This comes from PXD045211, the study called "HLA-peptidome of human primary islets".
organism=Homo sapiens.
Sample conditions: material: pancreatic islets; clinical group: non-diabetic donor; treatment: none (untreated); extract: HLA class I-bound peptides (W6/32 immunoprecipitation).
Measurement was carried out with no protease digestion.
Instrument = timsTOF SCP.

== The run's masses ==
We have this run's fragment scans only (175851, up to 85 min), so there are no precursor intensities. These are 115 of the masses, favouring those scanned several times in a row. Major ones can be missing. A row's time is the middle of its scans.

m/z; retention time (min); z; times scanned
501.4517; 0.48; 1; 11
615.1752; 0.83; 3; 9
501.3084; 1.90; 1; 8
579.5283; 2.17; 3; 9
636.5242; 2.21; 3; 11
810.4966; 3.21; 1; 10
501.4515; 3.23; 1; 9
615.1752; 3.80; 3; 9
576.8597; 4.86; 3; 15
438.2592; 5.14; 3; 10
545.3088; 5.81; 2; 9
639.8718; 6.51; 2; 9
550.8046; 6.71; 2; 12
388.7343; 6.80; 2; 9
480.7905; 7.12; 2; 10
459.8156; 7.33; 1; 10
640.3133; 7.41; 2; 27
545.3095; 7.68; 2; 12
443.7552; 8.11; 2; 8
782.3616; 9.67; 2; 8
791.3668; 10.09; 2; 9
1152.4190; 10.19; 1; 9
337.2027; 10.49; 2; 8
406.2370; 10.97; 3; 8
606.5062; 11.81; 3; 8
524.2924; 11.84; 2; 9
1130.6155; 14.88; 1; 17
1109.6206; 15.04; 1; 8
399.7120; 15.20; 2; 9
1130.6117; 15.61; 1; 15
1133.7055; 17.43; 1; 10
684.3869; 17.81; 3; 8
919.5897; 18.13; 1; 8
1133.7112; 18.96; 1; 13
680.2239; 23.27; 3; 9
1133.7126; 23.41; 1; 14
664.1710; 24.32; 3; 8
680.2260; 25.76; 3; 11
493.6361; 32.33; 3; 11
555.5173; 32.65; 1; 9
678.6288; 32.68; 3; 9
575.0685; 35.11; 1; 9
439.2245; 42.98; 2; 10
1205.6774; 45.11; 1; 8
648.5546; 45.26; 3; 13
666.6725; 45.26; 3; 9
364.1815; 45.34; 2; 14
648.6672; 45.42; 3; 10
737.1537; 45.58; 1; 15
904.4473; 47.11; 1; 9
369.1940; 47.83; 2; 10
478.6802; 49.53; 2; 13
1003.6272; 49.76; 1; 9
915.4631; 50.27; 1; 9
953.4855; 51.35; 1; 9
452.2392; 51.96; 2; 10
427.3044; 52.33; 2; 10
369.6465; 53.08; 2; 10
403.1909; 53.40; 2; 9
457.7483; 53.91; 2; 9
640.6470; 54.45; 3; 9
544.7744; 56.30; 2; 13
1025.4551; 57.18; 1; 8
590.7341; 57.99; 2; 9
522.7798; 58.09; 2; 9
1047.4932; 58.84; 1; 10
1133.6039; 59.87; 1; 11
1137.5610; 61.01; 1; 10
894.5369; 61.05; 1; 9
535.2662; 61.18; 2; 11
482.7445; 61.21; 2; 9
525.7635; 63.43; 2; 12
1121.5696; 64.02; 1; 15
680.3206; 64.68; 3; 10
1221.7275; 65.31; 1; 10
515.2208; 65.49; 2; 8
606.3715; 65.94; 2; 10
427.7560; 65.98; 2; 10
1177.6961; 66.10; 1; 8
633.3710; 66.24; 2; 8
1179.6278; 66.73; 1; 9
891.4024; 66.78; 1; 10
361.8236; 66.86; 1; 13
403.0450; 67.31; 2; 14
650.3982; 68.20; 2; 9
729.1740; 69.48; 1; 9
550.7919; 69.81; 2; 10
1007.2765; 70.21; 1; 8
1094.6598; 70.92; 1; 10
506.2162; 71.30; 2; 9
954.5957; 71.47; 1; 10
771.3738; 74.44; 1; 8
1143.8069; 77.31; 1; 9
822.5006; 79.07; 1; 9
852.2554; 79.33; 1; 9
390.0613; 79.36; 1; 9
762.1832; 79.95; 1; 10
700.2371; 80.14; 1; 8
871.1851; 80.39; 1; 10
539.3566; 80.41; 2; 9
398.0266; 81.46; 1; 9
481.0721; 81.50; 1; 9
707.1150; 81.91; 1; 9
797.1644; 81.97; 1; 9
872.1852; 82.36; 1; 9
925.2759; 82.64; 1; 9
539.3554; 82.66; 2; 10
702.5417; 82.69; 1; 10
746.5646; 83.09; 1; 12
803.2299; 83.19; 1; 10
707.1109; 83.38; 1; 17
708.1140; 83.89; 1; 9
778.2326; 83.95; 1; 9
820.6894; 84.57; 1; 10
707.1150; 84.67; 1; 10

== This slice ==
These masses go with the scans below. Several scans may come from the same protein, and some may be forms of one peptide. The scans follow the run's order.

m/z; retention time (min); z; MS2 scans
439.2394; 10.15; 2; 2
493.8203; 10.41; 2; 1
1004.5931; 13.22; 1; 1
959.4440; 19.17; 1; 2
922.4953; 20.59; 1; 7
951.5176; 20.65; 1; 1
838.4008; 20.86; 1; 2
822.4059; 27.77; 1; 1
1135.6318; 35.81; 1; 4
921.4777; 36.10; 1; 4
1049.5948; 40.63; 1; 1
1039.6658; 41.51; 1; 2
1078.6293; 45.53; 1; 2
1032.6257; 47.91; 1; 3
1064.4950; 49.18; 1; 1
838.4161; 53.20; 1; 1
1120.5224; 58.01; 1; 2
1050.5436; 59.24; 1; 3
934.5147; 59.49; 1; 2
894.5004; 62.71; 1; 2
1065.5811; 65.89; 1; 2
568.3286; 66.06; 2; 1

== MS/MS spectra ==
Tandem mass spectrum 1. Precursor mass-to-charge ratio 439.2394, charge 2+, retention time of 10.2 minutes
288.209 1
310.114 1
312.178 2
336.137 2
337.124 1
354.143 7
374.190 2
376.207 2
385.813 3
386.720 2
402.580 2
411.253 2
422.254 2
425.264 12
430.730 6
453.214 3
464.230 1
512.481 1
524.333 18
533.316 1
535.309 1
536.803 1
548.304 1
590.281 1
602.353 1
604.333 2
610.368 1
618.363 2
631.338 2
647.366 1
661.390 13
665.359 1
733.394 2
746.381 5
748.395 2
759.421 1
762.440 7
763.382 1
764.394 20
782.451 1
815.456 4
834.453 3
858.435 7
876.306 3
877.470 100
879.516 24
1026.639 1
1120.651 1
Matched peaks: -
Top hit: not identified

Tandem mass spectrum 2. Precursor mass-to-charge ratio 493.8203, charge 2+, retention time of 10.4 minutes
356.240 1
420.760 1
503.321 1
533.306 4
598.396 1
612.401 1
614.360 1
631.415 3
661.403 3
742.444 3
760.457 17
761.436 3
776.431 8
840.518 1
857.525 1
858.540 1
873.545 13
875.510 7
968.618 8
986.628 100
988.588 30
Matched peaks: 503.32 = y4; 631.42 = y5; 760.46 = y6; 873.55 = y7; 612.40 = b5; 356.24 = b6++; 840.52 = b7; 420.76 = b7++; 742.44 = y6-H2O; 986.63 = precursor
Top hit: ILEKKVEK
P(correct): 99%

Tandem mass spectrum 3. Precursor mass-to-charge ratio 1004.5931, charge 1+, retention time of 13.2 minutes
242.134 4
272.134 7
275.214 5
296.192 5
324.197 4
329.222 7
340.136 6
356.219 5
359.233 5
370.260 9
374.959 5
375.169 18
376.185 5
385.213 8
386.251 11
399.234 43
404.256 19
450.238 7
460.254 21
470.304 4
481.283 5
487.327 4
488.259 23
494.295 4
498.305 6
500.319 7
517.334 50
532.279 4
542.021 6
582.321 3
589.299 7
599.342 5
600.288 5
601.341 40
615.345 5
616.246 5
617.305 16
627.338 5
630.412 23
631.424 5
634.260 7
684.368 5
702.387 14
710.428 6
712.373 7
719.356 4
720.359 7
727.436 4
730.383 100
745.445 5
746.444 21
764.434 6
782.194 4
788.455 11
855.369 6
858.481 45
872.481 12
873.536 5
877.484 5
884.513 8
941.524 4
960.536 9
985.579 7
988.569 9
Matched peaks: 275.21 = y2; 404.26 = y3; 517.33 = y4; 630.41 = y5; 745.45 = y6; 873.54 = y7; 375.17 = b3; 488.26 = b4; 601.34 = b5; 730.38 = b6; 858.48 = b7; 500.32 = y4-NH3; 727.44 = y6-H2O; 712.37 = b6-H2O; 460.25 = a4; 702.39 = a6; 356.22 = internal ILE; 470.30 = internal KDIL; 631.42 = y5 isotope
Top hit: MKDILEKK
P(correct): 99%

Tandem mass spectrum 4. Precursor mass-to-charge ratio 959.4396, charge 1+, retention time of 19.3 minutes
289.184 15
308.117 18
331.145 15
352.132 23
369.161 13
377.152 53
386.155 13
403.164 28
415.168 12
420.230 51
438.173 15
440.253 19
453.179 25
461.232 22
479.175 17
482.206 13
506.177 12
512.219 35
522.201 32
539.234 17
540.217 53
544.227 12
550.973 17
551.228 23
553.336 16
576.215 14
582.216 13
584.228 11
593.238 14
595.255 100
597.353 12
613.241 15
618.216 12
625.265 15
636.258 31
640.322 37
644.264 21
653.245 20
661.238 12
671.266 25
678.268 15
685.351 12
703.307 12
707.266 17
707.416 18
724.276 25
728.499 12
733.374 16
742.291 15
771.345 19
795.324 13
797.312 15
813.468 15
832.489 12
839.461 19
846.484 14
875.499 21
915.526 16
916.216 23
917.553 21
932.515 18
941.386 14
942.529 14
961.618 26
Matched peaks: 289.18 = y3; 420.23 = y4; 640.32 = y6; 771.35 = y7; 377.15 = b4; 540.22 = b5; 671.27 = b6; 742.29 = b7; 522.20 = b5-H2O; 653.25 = b6-H2O; 724.28 = b7-H2O; 795.32 = b8-H2O; 512.22 = a5; 352.13 = internal MGY; 453.18 = internal TMGY
Top hit: STMGYMAAK
P(correct): 99%

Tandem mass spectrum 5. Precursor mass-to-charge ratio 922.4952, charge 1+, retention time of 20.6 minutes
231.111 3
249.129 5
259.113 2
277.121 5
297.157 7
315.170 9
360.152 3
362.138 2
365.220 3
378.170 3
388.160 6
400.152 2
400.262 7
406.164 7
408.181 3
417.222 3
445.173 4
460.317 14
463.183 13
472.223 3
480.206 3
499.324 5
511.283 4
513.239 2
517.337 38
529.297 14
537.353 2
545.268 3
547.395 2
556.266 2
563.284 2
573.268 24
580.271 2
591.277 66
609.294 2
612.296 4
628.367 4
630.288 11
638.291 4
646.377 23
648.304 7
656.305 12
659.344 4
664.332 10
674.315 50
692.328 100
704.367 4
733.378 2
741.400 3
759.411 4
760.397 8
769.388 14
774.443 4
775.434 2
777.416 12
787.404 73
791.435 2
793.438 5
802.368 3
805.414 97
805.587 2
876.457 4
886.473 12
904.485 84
Matched peaks: 460.32 = y4; 517.34 = y5; 646.38 = y6; 793.44 = y7; 277.12 = b2; 406.16 = b3; 463.18 = b4; 591.28 = b5; 692.33 = b6; 805.41 = b7; 499.32 = y5-H2O; 628.37 = y6-H2O; 775.43 = y7-H2O; 445.17 = b4-H2O; 573.27 = b5-H2O; 674.32 = b6-H2O; 787.40 = b7-H2O; 249.13 = a2; 378.17 = a3; 563.28 = a5; 664.33 = a6; 777.42 = a7; 904.49 = precursor-H2O; 297.16 = internal EGK-H2O; 315.17 = internal EGK; 400.26 = internal GKTL
Top hit: EFEGKTLV
P(correct): 99%

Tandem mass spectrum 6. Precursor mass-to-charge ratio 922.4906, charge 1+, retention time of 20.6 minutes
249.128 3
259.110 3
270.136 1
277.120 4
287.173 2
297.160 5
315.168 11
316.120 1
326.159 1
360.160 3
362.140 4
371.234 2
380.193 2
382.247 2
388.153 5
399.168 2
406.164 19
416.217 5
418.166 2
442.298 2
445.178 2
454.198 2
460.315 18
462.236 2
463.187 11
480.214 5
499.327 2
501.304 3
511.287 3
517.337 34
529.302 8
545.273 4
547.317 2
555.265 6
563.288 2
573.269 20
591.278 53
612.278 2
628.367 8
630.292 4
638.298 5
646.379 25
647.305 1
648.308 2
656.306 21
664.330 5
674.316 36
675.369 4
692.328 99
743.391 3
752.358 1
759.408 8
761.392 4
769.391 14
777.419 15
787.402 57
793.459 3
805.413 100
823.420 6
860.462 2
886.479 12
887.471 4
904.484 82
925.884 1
The same precursor as scan 5 and at about the same time. Recurring here: scan 5's b3, b4, b5, b6, b7, y4, y5 and y6.
Matched peaks: 460.32 = y4; 517.34 = y5; 646.38 = y6; 277.12 = b2; 406.16 = b3; 463.19 = b4; 591.28 = b5; 692.33 = b6; 805.41 = b7; 442.30 = y4-H2O; 499.33 = y5-H2O; 628.37 = y6-H2O; 445.18 = b4-H2O; 573.27 = b5-H2O; 674.32 = b6-H2O; 787.40 = b7-H2O; 249.13 = a2; 563.29 = a5; 664.33 = a6; 777.42 = a7; 904.48 = precursor-H2O; 287.17 = internal GKT; 297.16 = internal EGK-H2O; 315.17 = internal EGK; 416.22 = internal EGKT; 462.24 = internal FEGK
Top hit: EFEGKTLV
P(correct): 99%

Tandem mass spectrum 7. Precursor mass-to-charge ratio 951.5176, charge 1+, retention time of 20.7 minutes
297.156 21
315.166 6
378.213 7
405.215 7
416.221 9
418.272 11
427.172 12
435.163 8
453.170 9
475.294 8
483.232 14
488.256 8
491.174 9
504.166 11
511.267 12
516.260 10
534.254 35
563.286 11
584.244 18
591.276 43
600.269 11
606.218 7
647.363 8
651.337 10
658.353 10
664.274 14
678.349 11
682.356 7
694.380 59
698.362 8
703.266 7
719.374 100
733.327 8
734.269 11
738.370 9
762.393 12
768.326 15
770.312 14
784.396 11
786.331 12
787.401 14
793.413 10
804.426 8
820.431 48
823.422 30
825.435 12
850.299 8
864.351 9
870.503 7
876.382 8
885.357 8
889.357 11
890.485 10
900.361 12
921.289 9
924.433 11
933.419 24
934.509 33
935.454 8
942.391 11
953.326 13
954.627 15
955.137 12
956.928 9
Matched peaks: 418.27 = y4; 694.38 = y6; 823.42 = y7; 405.22 = b3; 534.25 = b4; 591.28 = b5; 719.37 = b6; 820.43 = b7; 563.29 = a5; 934.51 = precursor-NH3; 297.16 = internal EGK-H2O; 315.17 = internal EGK; 416.22 = internal EGKT
Top hit: KEFEGKTL
P(correct): 95%

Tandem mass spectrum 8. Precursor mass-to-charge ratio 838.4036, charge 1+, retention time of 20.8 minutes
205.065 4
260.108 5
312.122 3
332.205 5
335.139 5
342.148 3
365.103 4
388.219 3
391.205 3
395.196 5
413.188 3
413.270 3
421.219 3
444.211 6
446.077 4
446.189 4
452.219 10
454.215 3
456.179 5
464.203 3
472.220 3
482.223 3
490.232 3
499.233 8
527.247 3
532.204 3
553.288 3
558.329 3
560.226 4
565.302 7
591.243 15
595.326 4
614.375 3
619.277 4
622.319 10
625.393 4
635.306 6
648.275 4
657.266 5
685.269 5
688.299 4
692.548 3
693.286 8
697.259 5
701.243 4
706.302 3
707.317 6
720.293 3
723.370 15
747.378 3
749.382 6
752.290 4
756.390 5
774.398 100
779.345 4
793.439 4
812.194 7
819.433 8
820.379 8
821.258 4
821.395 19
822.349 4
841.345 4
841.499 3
Matched peaks: 395.20 = y3; 452.22 = y4; 565.30 = y5; 622.32 = y6; 723.37 = y7; 444.21 = b5; 591.24 = b6; 388.22 = y4-CH4SO; 558.33 = y6-CH4SO; 527.25 = b6-CH4SO; 774.40 = precursor-CH4SO; 820.38 = precursor-H2O
Top hit: DTGIGM[Oxidation]TK
P(correct): 99%

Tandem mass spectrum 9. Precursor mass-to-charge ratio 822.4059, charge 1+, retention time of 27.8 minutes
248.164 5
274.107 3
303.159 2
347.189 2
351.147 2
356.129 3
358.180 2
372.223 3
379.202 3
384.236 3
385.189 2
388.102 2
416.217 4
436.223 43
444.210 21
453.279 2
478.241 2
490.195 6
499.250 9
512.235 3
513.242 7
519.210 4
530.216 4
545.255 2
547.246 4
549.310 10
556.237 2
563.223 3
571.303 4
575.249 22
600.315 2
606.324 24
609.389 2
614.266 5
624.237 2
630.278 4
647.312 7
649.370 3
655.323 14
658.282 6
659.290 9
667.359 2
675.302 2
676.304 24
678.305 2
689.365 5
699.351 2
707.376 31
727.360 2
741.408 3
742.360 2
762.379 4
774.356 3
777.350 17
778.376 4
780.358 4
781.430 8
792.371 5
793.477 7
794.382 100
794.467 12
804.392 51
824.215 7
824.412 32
Compared with scan 8, this peptide measures about 16.00 Da lighter. The peaks in common include scan 8's b5. Moved by the same mass: that scan's b6 to 575.25, y3 to 379.20, y4 to 436.22, y5 to 549.31, y6 to 606.32.
Matched peaks: 248.16 = y2; 379.20 = y3; 436.22 = y4; 549.31 = y5; 606.32 = y6; 707.38 = y7; 274.11 = b3; 444.21 = b5; 575.25 = b6; 676.30 = b7; 689.37 = y7-H2O; 658.28 = b7-H2O; 416.22 = a5; 804.39 = precursor-H2O
Top hit: DTGIGMTK
P(correct): 99%

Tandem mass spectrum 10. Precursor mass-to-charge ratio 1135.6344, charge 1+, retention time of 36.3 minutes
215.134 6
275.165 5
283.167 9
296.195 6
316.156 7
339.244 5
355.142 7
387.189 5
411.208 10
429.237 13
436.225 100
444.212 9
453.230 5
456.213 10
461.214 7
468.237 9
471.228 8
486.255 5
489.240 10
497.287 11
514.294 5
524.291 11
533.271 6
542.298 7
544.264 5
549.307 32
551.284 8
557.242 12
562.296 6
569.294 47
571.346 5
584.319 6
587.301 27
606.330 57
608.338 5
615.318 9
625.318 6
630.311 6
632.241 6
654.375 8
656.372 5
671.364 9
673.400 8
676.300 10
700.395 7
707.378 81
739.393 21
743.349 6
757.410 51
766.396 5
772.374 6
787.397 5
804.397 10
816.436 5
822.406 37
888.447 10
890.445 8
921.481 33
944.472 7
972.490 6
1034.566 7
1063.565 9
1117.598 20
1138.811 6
Matched peaks: 436.23 = y4; 549.31 = y5; 606.33 = y6; 707.38 = y7; 822.41 = y8; 921.48 = y9; 1034.57 = y10; 429.24 = b4; 587.30 = b6; 700.40 = b7; 757.41 = b8; 888.45 = b9; 804.40 = y8-H2O; 569.29 = b6-H2O; 739.39 = b8-H2O; 1117.60 = precursor-H2O; 316.16 = internal VDT; 387.19 = internal DTGI
Top hit: TIVDTGIGMTK
P(correct): 45%
Also possible: TLVDTGIGMTK (prob. 45%)

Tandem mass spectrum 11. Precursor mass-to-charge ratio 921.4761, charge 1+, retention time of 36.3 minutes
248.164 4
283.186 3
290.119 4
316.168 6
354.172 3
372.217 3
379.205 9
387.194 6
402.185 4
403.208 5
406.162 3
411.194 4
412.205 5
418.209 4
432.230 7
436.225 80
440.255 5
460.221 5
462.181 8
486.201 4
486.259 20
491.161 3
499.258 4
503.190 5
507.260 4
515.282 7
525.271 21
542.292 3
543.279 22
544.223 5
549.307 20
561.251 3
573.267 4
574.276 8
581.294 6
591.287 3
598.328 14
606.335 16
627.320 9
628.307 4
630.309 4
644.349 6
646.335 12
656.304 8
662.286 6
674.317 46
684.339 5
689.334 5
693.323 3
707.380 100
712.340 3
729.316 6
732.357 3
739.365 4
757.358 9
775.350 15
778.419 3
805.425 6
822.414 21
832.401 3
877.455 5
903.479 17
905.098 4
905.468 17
Against scan 9, this peptide measures about 99.07 Da heavier. The peaks in common include scan 9's y2, y3, y4, y5, y6 and y7. Moved by the same mass: scan 9's b5 to 543.28 (b6 here), b6 to 674.32 (b7 here).
Matched peaks: 248.16 = y2; 379.21 = y3; 436.23 = y4; 549.31 = y5; 606.34 = y6; 707.38 = y7; 822.41 = y8; 486.26 = b5; 543.28 = b6; 674.32 = b7; 775.35 = b8; 418.21 = y4-H2O; 525.27 = b6-H2O; 656.30 = b7-H2O; 757.36 = b8-H2O; 515.28 = a6; 646.34 = a7; 903.48 = precursor-H2O; 290.12 = internal GMT; 387.19 = internal DTGI; 403.21 = internal IGMT
Top hit: VDTGIGMTK
P(correct): 99%

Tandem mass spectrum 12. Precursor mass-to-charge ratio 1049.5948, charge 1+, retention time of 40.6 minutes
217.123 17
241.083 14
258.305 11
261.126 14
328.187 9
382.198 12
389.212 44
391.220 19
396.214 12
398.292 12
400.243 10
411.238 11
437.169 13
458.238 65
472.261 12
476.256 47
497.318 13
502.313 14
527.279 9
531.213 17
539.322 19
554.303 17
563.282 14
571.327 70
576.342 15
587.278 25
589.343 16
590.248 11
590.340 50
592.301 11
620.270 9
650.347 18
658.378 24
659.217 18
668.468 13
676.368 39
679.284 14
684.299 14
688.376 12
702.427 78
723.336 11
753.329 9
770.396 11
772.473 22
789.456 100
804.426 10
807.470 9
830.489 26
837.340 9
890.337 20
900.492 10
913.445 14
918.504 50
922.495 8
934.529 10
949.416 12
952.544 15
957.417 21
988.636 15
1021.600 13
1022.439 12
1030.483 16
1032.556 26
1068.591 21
Matched peaks: 952.54 = y8; 261.13 = b2; 476.26 = b4; 589.34 = b5; 702.43 = b6; 789.46 = b7; 918.50 = b8; 934.53 = y8-H2O; 571.33 = b5-H2O; 900.49 = b8-H2O
Top hit: PYKSILSEL
P(correct): 99%

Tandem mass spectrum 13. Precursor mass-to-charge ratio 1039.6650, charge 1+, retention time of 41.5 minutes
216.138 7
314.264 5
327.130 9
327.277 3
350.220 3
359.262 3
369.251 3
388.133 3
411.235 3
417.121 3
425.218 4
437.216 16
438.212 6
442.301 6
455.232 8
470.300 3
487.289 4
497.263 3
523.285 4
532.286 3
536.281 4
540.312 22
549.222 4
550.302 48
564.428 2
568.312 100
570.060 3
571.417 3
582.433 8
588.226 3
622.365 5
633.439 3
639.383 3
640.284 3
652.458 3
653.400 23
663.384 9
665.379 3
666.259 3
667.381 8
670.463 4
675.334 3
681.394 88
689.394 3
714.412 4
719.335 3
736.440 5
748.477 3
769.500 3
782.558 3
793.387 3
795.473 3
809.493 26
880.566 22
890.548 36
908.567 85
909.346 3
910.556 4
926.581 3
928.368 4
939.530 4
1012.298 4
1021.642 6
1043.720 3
Matched peaks: 359.26 = y3; 327.13 = b3; 455.23 = b4; 568.31 = b5; 681.39 = b6; 809.49 = b7; 908.57 = b8; 782.56 = y7-H2O; 437.22 = b4-H2O; 438.21 = b4-NH3; 550.30 = b5-H2O; 663.38 = b6-H2O; 890.55 = b8-H2O; 540.31 = a5; 653.40 = a6; 880.57 = a8; 1021.64 = precursor-H2O; 216.14 = internal SK; 442.30 = internal SKIL
Top hit: [Gln->pyro-Glu]-QQSKILKVI
P(correct): 99%

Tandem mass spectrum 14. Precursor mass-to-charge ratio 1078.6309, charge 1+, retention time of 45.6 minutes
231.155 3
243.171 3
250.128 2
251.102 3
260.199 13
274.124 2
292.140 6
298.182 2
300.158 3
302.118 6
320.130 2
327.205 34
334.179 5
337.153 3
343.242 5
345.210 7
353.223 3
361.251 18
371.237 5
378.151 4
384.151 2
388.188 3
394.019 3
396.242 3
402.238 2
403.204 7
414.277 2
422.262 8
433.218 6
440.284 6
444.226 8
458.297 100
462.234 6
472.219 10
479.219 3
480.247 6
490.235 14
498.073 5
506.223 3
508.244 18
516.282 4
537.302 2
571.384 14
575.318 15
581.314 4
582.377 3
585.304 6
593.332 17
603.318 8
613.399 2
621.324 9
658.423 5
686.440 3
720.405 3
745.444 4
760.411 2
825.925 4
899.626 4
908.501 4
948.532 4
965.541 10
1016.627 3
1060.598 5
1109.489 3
Matched peaks: 260.20 = y2; 361.25 = y3; 458.30 = y4; 571.38 = y5; 658.42 = y6; 745.44 = y7; 908.50 = y8; 334.18 = b3; 508.24 = b5; 621.32 = b6; 343.24 = y3-H2O; 440.28 = y4-H2O; 490.24 = b5-H2O; 603.32 = b6-H2O; 480.25 = a5; 593.33 = a6; 1060.60 = precursor-H2O; 251.10 = internal YS; 298.18 = internal SLP; 327.21 = internal PTK
Top hit: GLYSSLPTKL
P(correct): 99%

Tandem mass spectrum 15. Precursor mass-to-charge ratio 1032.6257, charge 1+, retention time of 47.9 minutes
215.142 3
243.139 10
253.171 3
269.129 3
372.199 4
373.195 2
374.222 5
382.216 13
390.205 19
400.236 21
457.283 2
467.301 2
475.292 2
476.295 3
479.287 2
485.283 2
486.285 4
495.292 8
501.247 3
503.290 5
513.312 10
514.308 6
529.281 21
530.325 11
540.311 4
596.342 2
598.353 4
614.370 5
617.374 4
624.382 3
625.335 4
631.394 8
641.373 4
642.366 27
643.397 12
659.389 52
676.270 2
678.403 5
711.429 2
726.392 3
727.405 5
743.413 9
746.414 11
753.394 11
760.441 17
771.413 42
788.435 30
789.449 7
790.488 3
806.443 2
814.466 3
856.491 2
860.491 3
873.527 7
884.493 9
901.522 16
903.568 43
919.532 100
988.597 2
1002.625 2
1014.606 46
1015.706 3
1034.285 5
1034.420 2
Matched peaks: 374.22 = y3; 530.33 = y4; 790.49 = y6; 903.57 = y7; 243.14 = b2; 390.21 = b3; 503.29 = b4; 659.39 = b5; 788.44 = b6; 901.52 = b7; 513.31 = y4-NH3; 485.28 = b4-H2O; 641.37 = b5-H2O; 642.37 = b5-NH3; 771.41 = b6-NH3; 884.49 = b7-NH3; 215.14 = a2; 475.29 = a4; 631.39 = a5; 760.44 = a6; 873.53 = a7; 1014.61 = precursor-H2O; 514.31 = y4-NH3 isotope; 789.45 = b6 isotope
Top hit: EIFLRELI
P(correct): 95%

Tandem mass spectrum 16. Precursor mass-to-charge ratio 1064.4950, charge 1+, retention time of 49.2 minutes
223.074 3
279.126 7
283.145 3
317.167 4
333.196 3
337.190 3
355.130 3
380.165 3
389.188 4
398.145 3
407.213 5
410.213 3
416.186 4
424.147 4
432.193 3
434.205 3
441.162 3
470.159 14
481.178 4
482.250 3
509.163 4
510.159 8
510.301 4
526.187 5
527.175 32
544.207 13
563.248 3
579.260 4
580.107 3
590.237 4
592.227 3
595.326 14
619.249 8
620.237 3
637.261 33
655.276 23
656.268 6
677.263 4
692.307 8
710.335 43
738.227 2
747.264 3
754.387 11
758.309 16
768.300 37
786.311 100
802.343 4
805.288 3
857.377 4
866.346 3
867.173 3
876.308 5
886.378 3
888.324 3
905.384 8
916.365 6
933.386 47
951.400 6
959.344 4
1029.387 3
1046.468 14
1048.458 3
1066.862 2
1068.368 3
Matched peaks: 410.21 = y3; 595.33 = y5; 710.34 = y6; 355.13 = b3; 470.16 = b4; 527.18 = b5; 655.28 = b6; 786.31 = b7; 933.39 = b8; 509.16 = b5-H2O; 510.16 = b5-NH3; 637.26 = b6-H2O; 768.30 = b7-H2O; 916.37 = b8-NH3; 758.31 = a7; 905.38 = a8; 1046.47 = precursor-H2O; 317.17 = internal GKM; 407.21 = internal KMF; 416.19 = internal DDGK; 432.19 = internal DGKM; 656.27 = b6 isotope
Top hit: [Gln->pyro-Glu]-QQDDGKMFI
P(correct): 99%

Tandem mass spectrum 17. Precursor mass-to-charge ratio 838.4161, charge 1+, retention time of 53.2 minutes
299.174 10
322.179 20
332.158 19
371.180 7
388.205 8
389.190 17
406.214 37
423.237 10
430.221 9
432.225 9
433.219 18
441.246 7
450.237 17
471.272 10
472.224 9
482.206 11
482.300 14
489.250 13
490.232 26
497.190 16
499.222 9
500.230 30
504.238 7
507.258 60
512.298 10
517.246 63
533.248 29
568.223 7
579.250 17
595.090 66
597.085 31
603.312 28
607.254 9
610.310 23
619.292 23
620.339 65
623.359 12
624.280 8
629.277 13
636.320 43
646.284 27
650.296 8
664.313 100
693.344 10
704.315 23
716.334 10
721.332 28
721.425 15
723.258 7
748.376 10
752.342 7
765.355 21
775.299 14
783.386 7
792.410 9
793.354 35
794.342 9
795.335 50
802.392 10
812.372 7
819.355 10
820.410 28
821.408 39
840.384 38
Matched peaks: 322.18 = y3; 450.24 = y4; 507.26 = y5; 620.34 = y6; 332.16 = b3; 389.19 = b4; 517.25 = b5; 664.31 = b6; 721.33 = b7; 432.23 = y4-H2O; 433.22 = y4-NH3; 490.23 = y5-NH3; 603.31 = y6-NH3; 371.18 = b4-H2O; 499.22 = b5-H2O; 500.23 = b5-NH3; 646.28 = b6-H2O; 704.32 = b7-NH3; 489.25 = a5; 636.32 = a6; 693.34 = a7; 820.41 = precursor-H2O; 821.41 = precursor-NH3; 299.17 = internal IGQ
Top hit: SMIGQFGV
P(correct): 99%

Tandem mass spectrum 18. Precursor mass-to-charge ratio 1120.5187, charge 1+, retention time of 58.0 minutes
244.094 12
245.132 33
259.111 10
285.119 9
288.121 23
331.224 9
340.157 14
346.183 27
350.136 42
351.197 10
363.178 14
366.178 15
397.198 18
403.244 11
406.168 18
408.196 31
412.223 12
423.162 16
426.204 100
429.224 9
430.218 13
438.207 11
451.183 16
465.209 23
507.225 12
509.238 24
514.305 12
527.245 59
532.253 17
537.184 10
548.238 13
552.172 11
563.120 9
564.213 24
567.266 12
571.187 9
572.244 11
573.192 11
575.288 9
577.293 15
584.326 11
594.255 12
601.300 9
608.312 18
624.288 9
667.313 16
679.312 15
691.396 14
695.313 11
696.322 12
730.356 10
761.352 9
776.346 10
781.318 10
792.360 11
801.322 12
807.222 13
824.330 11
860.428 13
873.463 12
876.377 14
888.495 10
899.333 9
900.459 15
Matched peaks: 426.20 = y3; 527.25 = y4; 876.38 = y7; 245.13 = b2; 408.20 = b3; 465.21 = b4; 594.26 = b5; 695.31 = b6; 792.36 = b7; 509.24 = y4-H2O; 667.31 = a6; 288.12 = internal GET; 350.14 = internal YGE; 451.18 = internal YGET
Top hit: MLYGETPFY
P(correct): 99%

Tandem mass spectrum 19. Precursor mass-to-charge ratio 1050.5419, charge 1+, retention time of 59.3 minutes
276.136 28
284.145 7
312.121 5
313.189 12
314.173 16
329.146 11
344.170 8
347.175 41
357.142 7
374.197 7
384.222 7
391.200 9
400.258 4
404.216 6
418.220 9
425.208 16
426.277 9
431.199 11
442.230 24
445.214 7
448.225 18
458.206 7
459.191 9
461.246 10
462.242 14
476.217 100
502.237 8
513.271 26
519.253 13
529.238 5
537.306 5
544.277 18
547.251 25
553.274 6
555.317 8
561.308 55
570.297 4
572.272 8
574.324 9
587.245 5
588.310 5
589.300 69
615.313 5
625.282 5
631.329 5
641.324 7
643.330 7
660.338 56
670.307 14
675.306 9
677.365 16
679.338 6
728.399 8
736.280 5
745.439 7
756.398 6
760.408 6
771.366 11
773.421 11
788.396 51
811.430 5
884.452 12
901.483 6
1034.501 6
Matched peaks: 391.20 = y3; 462.24 = y4; 276.14 = b2; 347.18 = b3; 476.22 = b4; 589.30 = b5; 660.34 = b6; 788.40 = b7; 901.48 = b8; 445.21 = y4-NH3; 458.21 = b4-H2O; 459.19 = b4-NH3; 572.27 = b5-NH3; 771.37 = b7-NH3; 884.45 = b8-NH3; 448.23 = a4; 561.31 = a5; 760.41 = a7; 313.19 = internal IAQ; 314.17 = internal AEI; 329.15 = internal QAE; 426.28 = internal IAQL; 442.23 = internal QAEI
Top hit: FQAEIAQLM
P(correct): 99%

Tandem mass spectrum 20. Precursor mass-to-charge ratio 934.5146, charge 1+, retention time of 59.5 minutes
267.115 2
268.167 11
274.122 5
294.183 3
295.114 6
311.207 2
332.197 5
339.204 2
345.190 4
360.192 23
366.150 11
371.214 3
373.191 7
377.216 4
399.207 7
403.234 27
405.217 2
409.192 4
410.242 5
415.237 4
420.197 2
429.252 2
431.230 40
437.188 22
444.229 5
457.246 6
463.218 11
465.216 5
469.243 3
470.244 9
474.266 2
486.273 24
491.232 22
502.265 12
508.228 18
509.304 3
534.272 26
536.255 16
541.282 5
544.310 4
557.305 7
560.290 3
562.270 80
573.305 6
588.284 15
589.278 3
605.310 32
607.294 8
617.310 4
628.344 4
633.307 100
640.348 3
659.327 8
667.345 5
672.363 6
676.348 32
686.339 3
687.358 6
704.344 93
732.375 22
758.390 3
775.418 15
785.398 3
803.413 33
Matched peaks: 667.35 = y6; 268.17 = b3; 431.23 = b4; 562.27 = b5; 633.31 = b6; 704.34 = b7; 803.41 = b8; 686.34 = b7-H2O; 785.40 = b8-H2O; 403.23 = a4; 534.27 = a5; 605.31 = a6; 676.35 = a7; 775.42 = a8; 267.12 = internal YM-CO; 274.12 = internal MAA; 295.11 = internal YM; 360.19 = internal PVY; 366.15 = internal YMA; 373.19 = internal MAAV; 437.19 = internal YMAA; 465.22 = internal VYMA; 491.23 = internal PVYM
Top hit: APVYMAAVL
P(correct): 85%
Also possible: APVYMAAVI (prob. 10%)

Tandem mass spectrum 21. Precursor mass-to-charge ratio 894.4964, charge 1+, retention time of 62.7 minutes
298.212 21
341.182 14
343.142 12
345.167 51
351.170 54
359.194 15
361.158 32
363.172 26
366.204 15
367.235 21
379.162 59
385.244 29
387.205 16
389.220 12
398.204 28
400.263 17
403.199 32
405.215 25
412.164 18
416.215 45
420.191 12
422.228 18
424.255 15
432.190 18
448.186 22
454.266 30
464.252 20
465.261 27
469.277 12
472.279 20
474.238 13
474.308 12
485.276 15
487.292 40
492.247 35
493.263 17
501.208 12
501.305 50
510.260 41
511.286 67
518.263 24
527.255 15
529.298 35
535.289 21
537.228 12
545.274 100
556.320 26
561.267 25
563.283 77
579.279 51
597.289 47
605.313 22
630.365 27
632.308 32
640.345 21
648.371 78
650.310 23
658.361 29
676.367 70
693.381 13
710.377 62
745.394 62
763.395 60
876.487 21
Matched peaks: 366.20 = y3; 510.26 = y5; 597.29 = y6; 710.38 = y7; 298.21 = b3; 385.24 = b4; 472.28 = b5; 529.30 = b6; 676.37 = b7; 763.40 = b8; 405.22 = y4-H2O; 492.25 = y5-H2O; 579.28 = y6-H2O; 367.24 = b4-H2O; 454.27 = b5-H2O; 511.29 = b6-H2O; 658.36 = b7-H2O; 745.39 = b8-H2O; 501.31 = a6; 648.37 = a7; 876.49 = precursor-H2O; 379.16 = internal SSGF
Top hit: ALLSSGFSL
P(correct): 99%

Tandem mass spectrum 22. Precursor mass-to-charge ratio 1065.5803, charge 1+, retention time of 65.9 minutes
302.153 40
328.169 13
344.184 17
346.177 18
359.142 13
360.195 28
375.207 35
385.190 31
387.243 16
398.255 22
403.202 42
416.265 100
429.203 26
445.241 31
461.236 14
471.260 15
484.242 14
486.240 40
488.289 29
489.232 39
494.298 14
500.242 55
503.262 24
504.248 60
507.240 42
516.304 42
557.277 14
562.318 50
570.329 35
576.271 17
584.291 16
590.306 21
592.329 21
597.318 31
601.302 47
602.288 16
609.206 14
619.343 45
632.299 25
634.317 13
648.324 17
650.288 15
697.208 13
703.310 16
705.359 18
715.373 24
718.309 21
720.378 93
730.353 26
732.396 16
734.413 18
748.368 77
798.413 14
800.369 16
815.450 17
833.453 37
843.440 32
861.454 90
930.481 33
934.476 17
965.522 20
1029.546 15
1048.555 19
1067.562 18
Matched peaks: 562.32 = y5; 619.34 = y6; 720.38 = y7; 346.18 = b3; 504.25 = b5; 601.30 = b6; 748.37 = b7; 861.45 = b8; 486.24 = b5-H2O; 730.35 = b7-H2O; 843.44 = b8-H2O; 930.48 = b9-H2O; 833.45 = a8; 1048.56 = precursor-NH3; 302.15 = internal GPF; 403.20 = internal PFTG; 445.24 = internal PFIS
Top hit: TPFTGPFISV
P(correct): 99%

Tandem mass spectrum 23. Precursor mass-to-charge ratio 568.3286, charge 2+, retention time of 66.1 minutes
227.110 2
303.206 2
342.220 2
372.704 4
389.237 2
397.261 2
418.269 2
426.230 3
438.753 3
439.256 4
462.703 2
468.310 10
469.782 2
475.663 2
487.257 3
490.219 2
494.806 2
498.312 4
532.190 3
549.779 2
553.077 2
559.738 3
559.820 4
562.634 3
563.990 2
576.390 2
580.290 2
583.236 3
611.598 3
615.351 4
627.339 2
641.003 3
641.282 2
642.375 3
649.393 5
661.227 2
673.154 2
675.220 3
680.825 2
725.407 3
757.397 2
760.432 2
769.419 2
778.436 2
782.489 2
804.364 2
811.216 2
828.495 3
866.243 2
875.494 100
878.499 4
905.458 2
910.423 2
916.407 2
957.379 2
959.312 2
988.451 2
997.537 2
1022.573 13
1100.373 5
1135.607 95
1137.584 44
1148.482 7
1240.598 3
Matched peaks: 389.24 = y3; 649.39 = y5; 778.44 = y6; 1022.57 = y8; 487.26 = b4; 875.49 = b7; 760.43 = y6-H2O; 559.82 = precursor-NH3++; 615.35 = internal PEFLK
Top hit: LFPEFLKEL
P(correct): 70%
Also possible: LFPELFKIE (prob. 20%); IFPEFLKEL (prob. 10%)

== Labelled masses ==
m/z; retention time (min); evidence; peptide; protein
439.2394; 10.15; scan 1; unknown; -
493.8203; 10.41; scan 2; ILEKKVEK; HSP90AA1
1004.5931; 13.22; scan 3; MKDILEKK; HSP90AA1
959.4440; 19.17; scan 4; STMGYMAAK; HSP90AA1
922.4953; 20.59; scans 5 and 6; EFEGKTLV; HSP90AA1 (or a close relative)
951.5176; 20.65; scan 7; KEFEGKTL; HSP90AA1 (or a close relative)
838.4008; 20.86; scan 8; DTGIGM[Oxidation]TK; HSP90AA1 (or a close relative)
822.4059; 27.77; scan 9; DTGIGMTK; HSP90AA1 (or a close relative)
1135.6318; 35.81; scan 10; TIVDTGIGMTK (I or L uncertain); HSP90AA1 (or a close relative)
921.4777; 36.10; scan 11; VDTGIGMTK; HSP90AA1 (or a close relative)
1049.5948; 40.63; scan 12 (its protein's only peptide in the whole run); PYKSILSEL; XPNPEP1 (rests on one peptide)
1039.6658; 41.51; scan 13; [Gln->pyro-Glu]-QQSKILKVI; HSP90AA1 (or a close relative)
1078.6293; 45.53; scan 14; GLYSSLPTKL; FHIP1A
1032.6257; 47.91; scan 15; EIFLRELI; HSP90AA1 (or a close relative)
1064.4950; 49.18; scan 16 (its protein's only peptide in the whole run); [Gln->pyro-Glu]-QQDDGKMFI; HNRNPDL (rests on one peptide)
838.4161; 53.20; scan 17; SMIGQFGV; HSP90AA1 (or a close relative)
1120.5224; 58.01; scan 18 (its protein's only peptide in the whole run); MLYGETPFY; CDC42BPA (or a close relative) (rests on one peptide)
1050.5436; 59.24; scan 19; FQAEIAQLM; HSP90AA1 (or a close relative)
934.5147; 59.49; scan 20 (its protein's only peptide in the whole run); APVYMAAVL; H2AC20 (or a close relative) (rests on one peptide)
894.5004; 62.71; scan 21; ALLSSGFSL; HSP90AA1 (or a close relative)
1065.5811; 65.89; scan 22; TPFTGPFISV; FHIP1A
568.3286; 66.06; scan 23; LFPEFLKEL (uncertain); FHIP1A (or a close relative), if the peptide is right

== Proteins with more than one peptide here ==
- Scans 2, 3, 4, 5, 6, 7, 8, 9, 10, 11, 13, 15, 17, 19 and 21: 13 peptides of Heat shock protein HSP 90-alpha (HSP90AA1, P07900). These scans cover residues 22-30, 42-49, 90-100, 129-136, 404-412, 534-542, 575-585, 623-631 and 670-678 of its 732 residues. 10 of the peptides could also come from a close relative.
- Scans 14 and 22: 2 peptides of FHF complex subunit HOOK-interacting protein 1A (FHIP1A, Q05DH4). These scans cover residues 252-261 and 847-856 of its 1040 residues. Scan 23 may belong here too.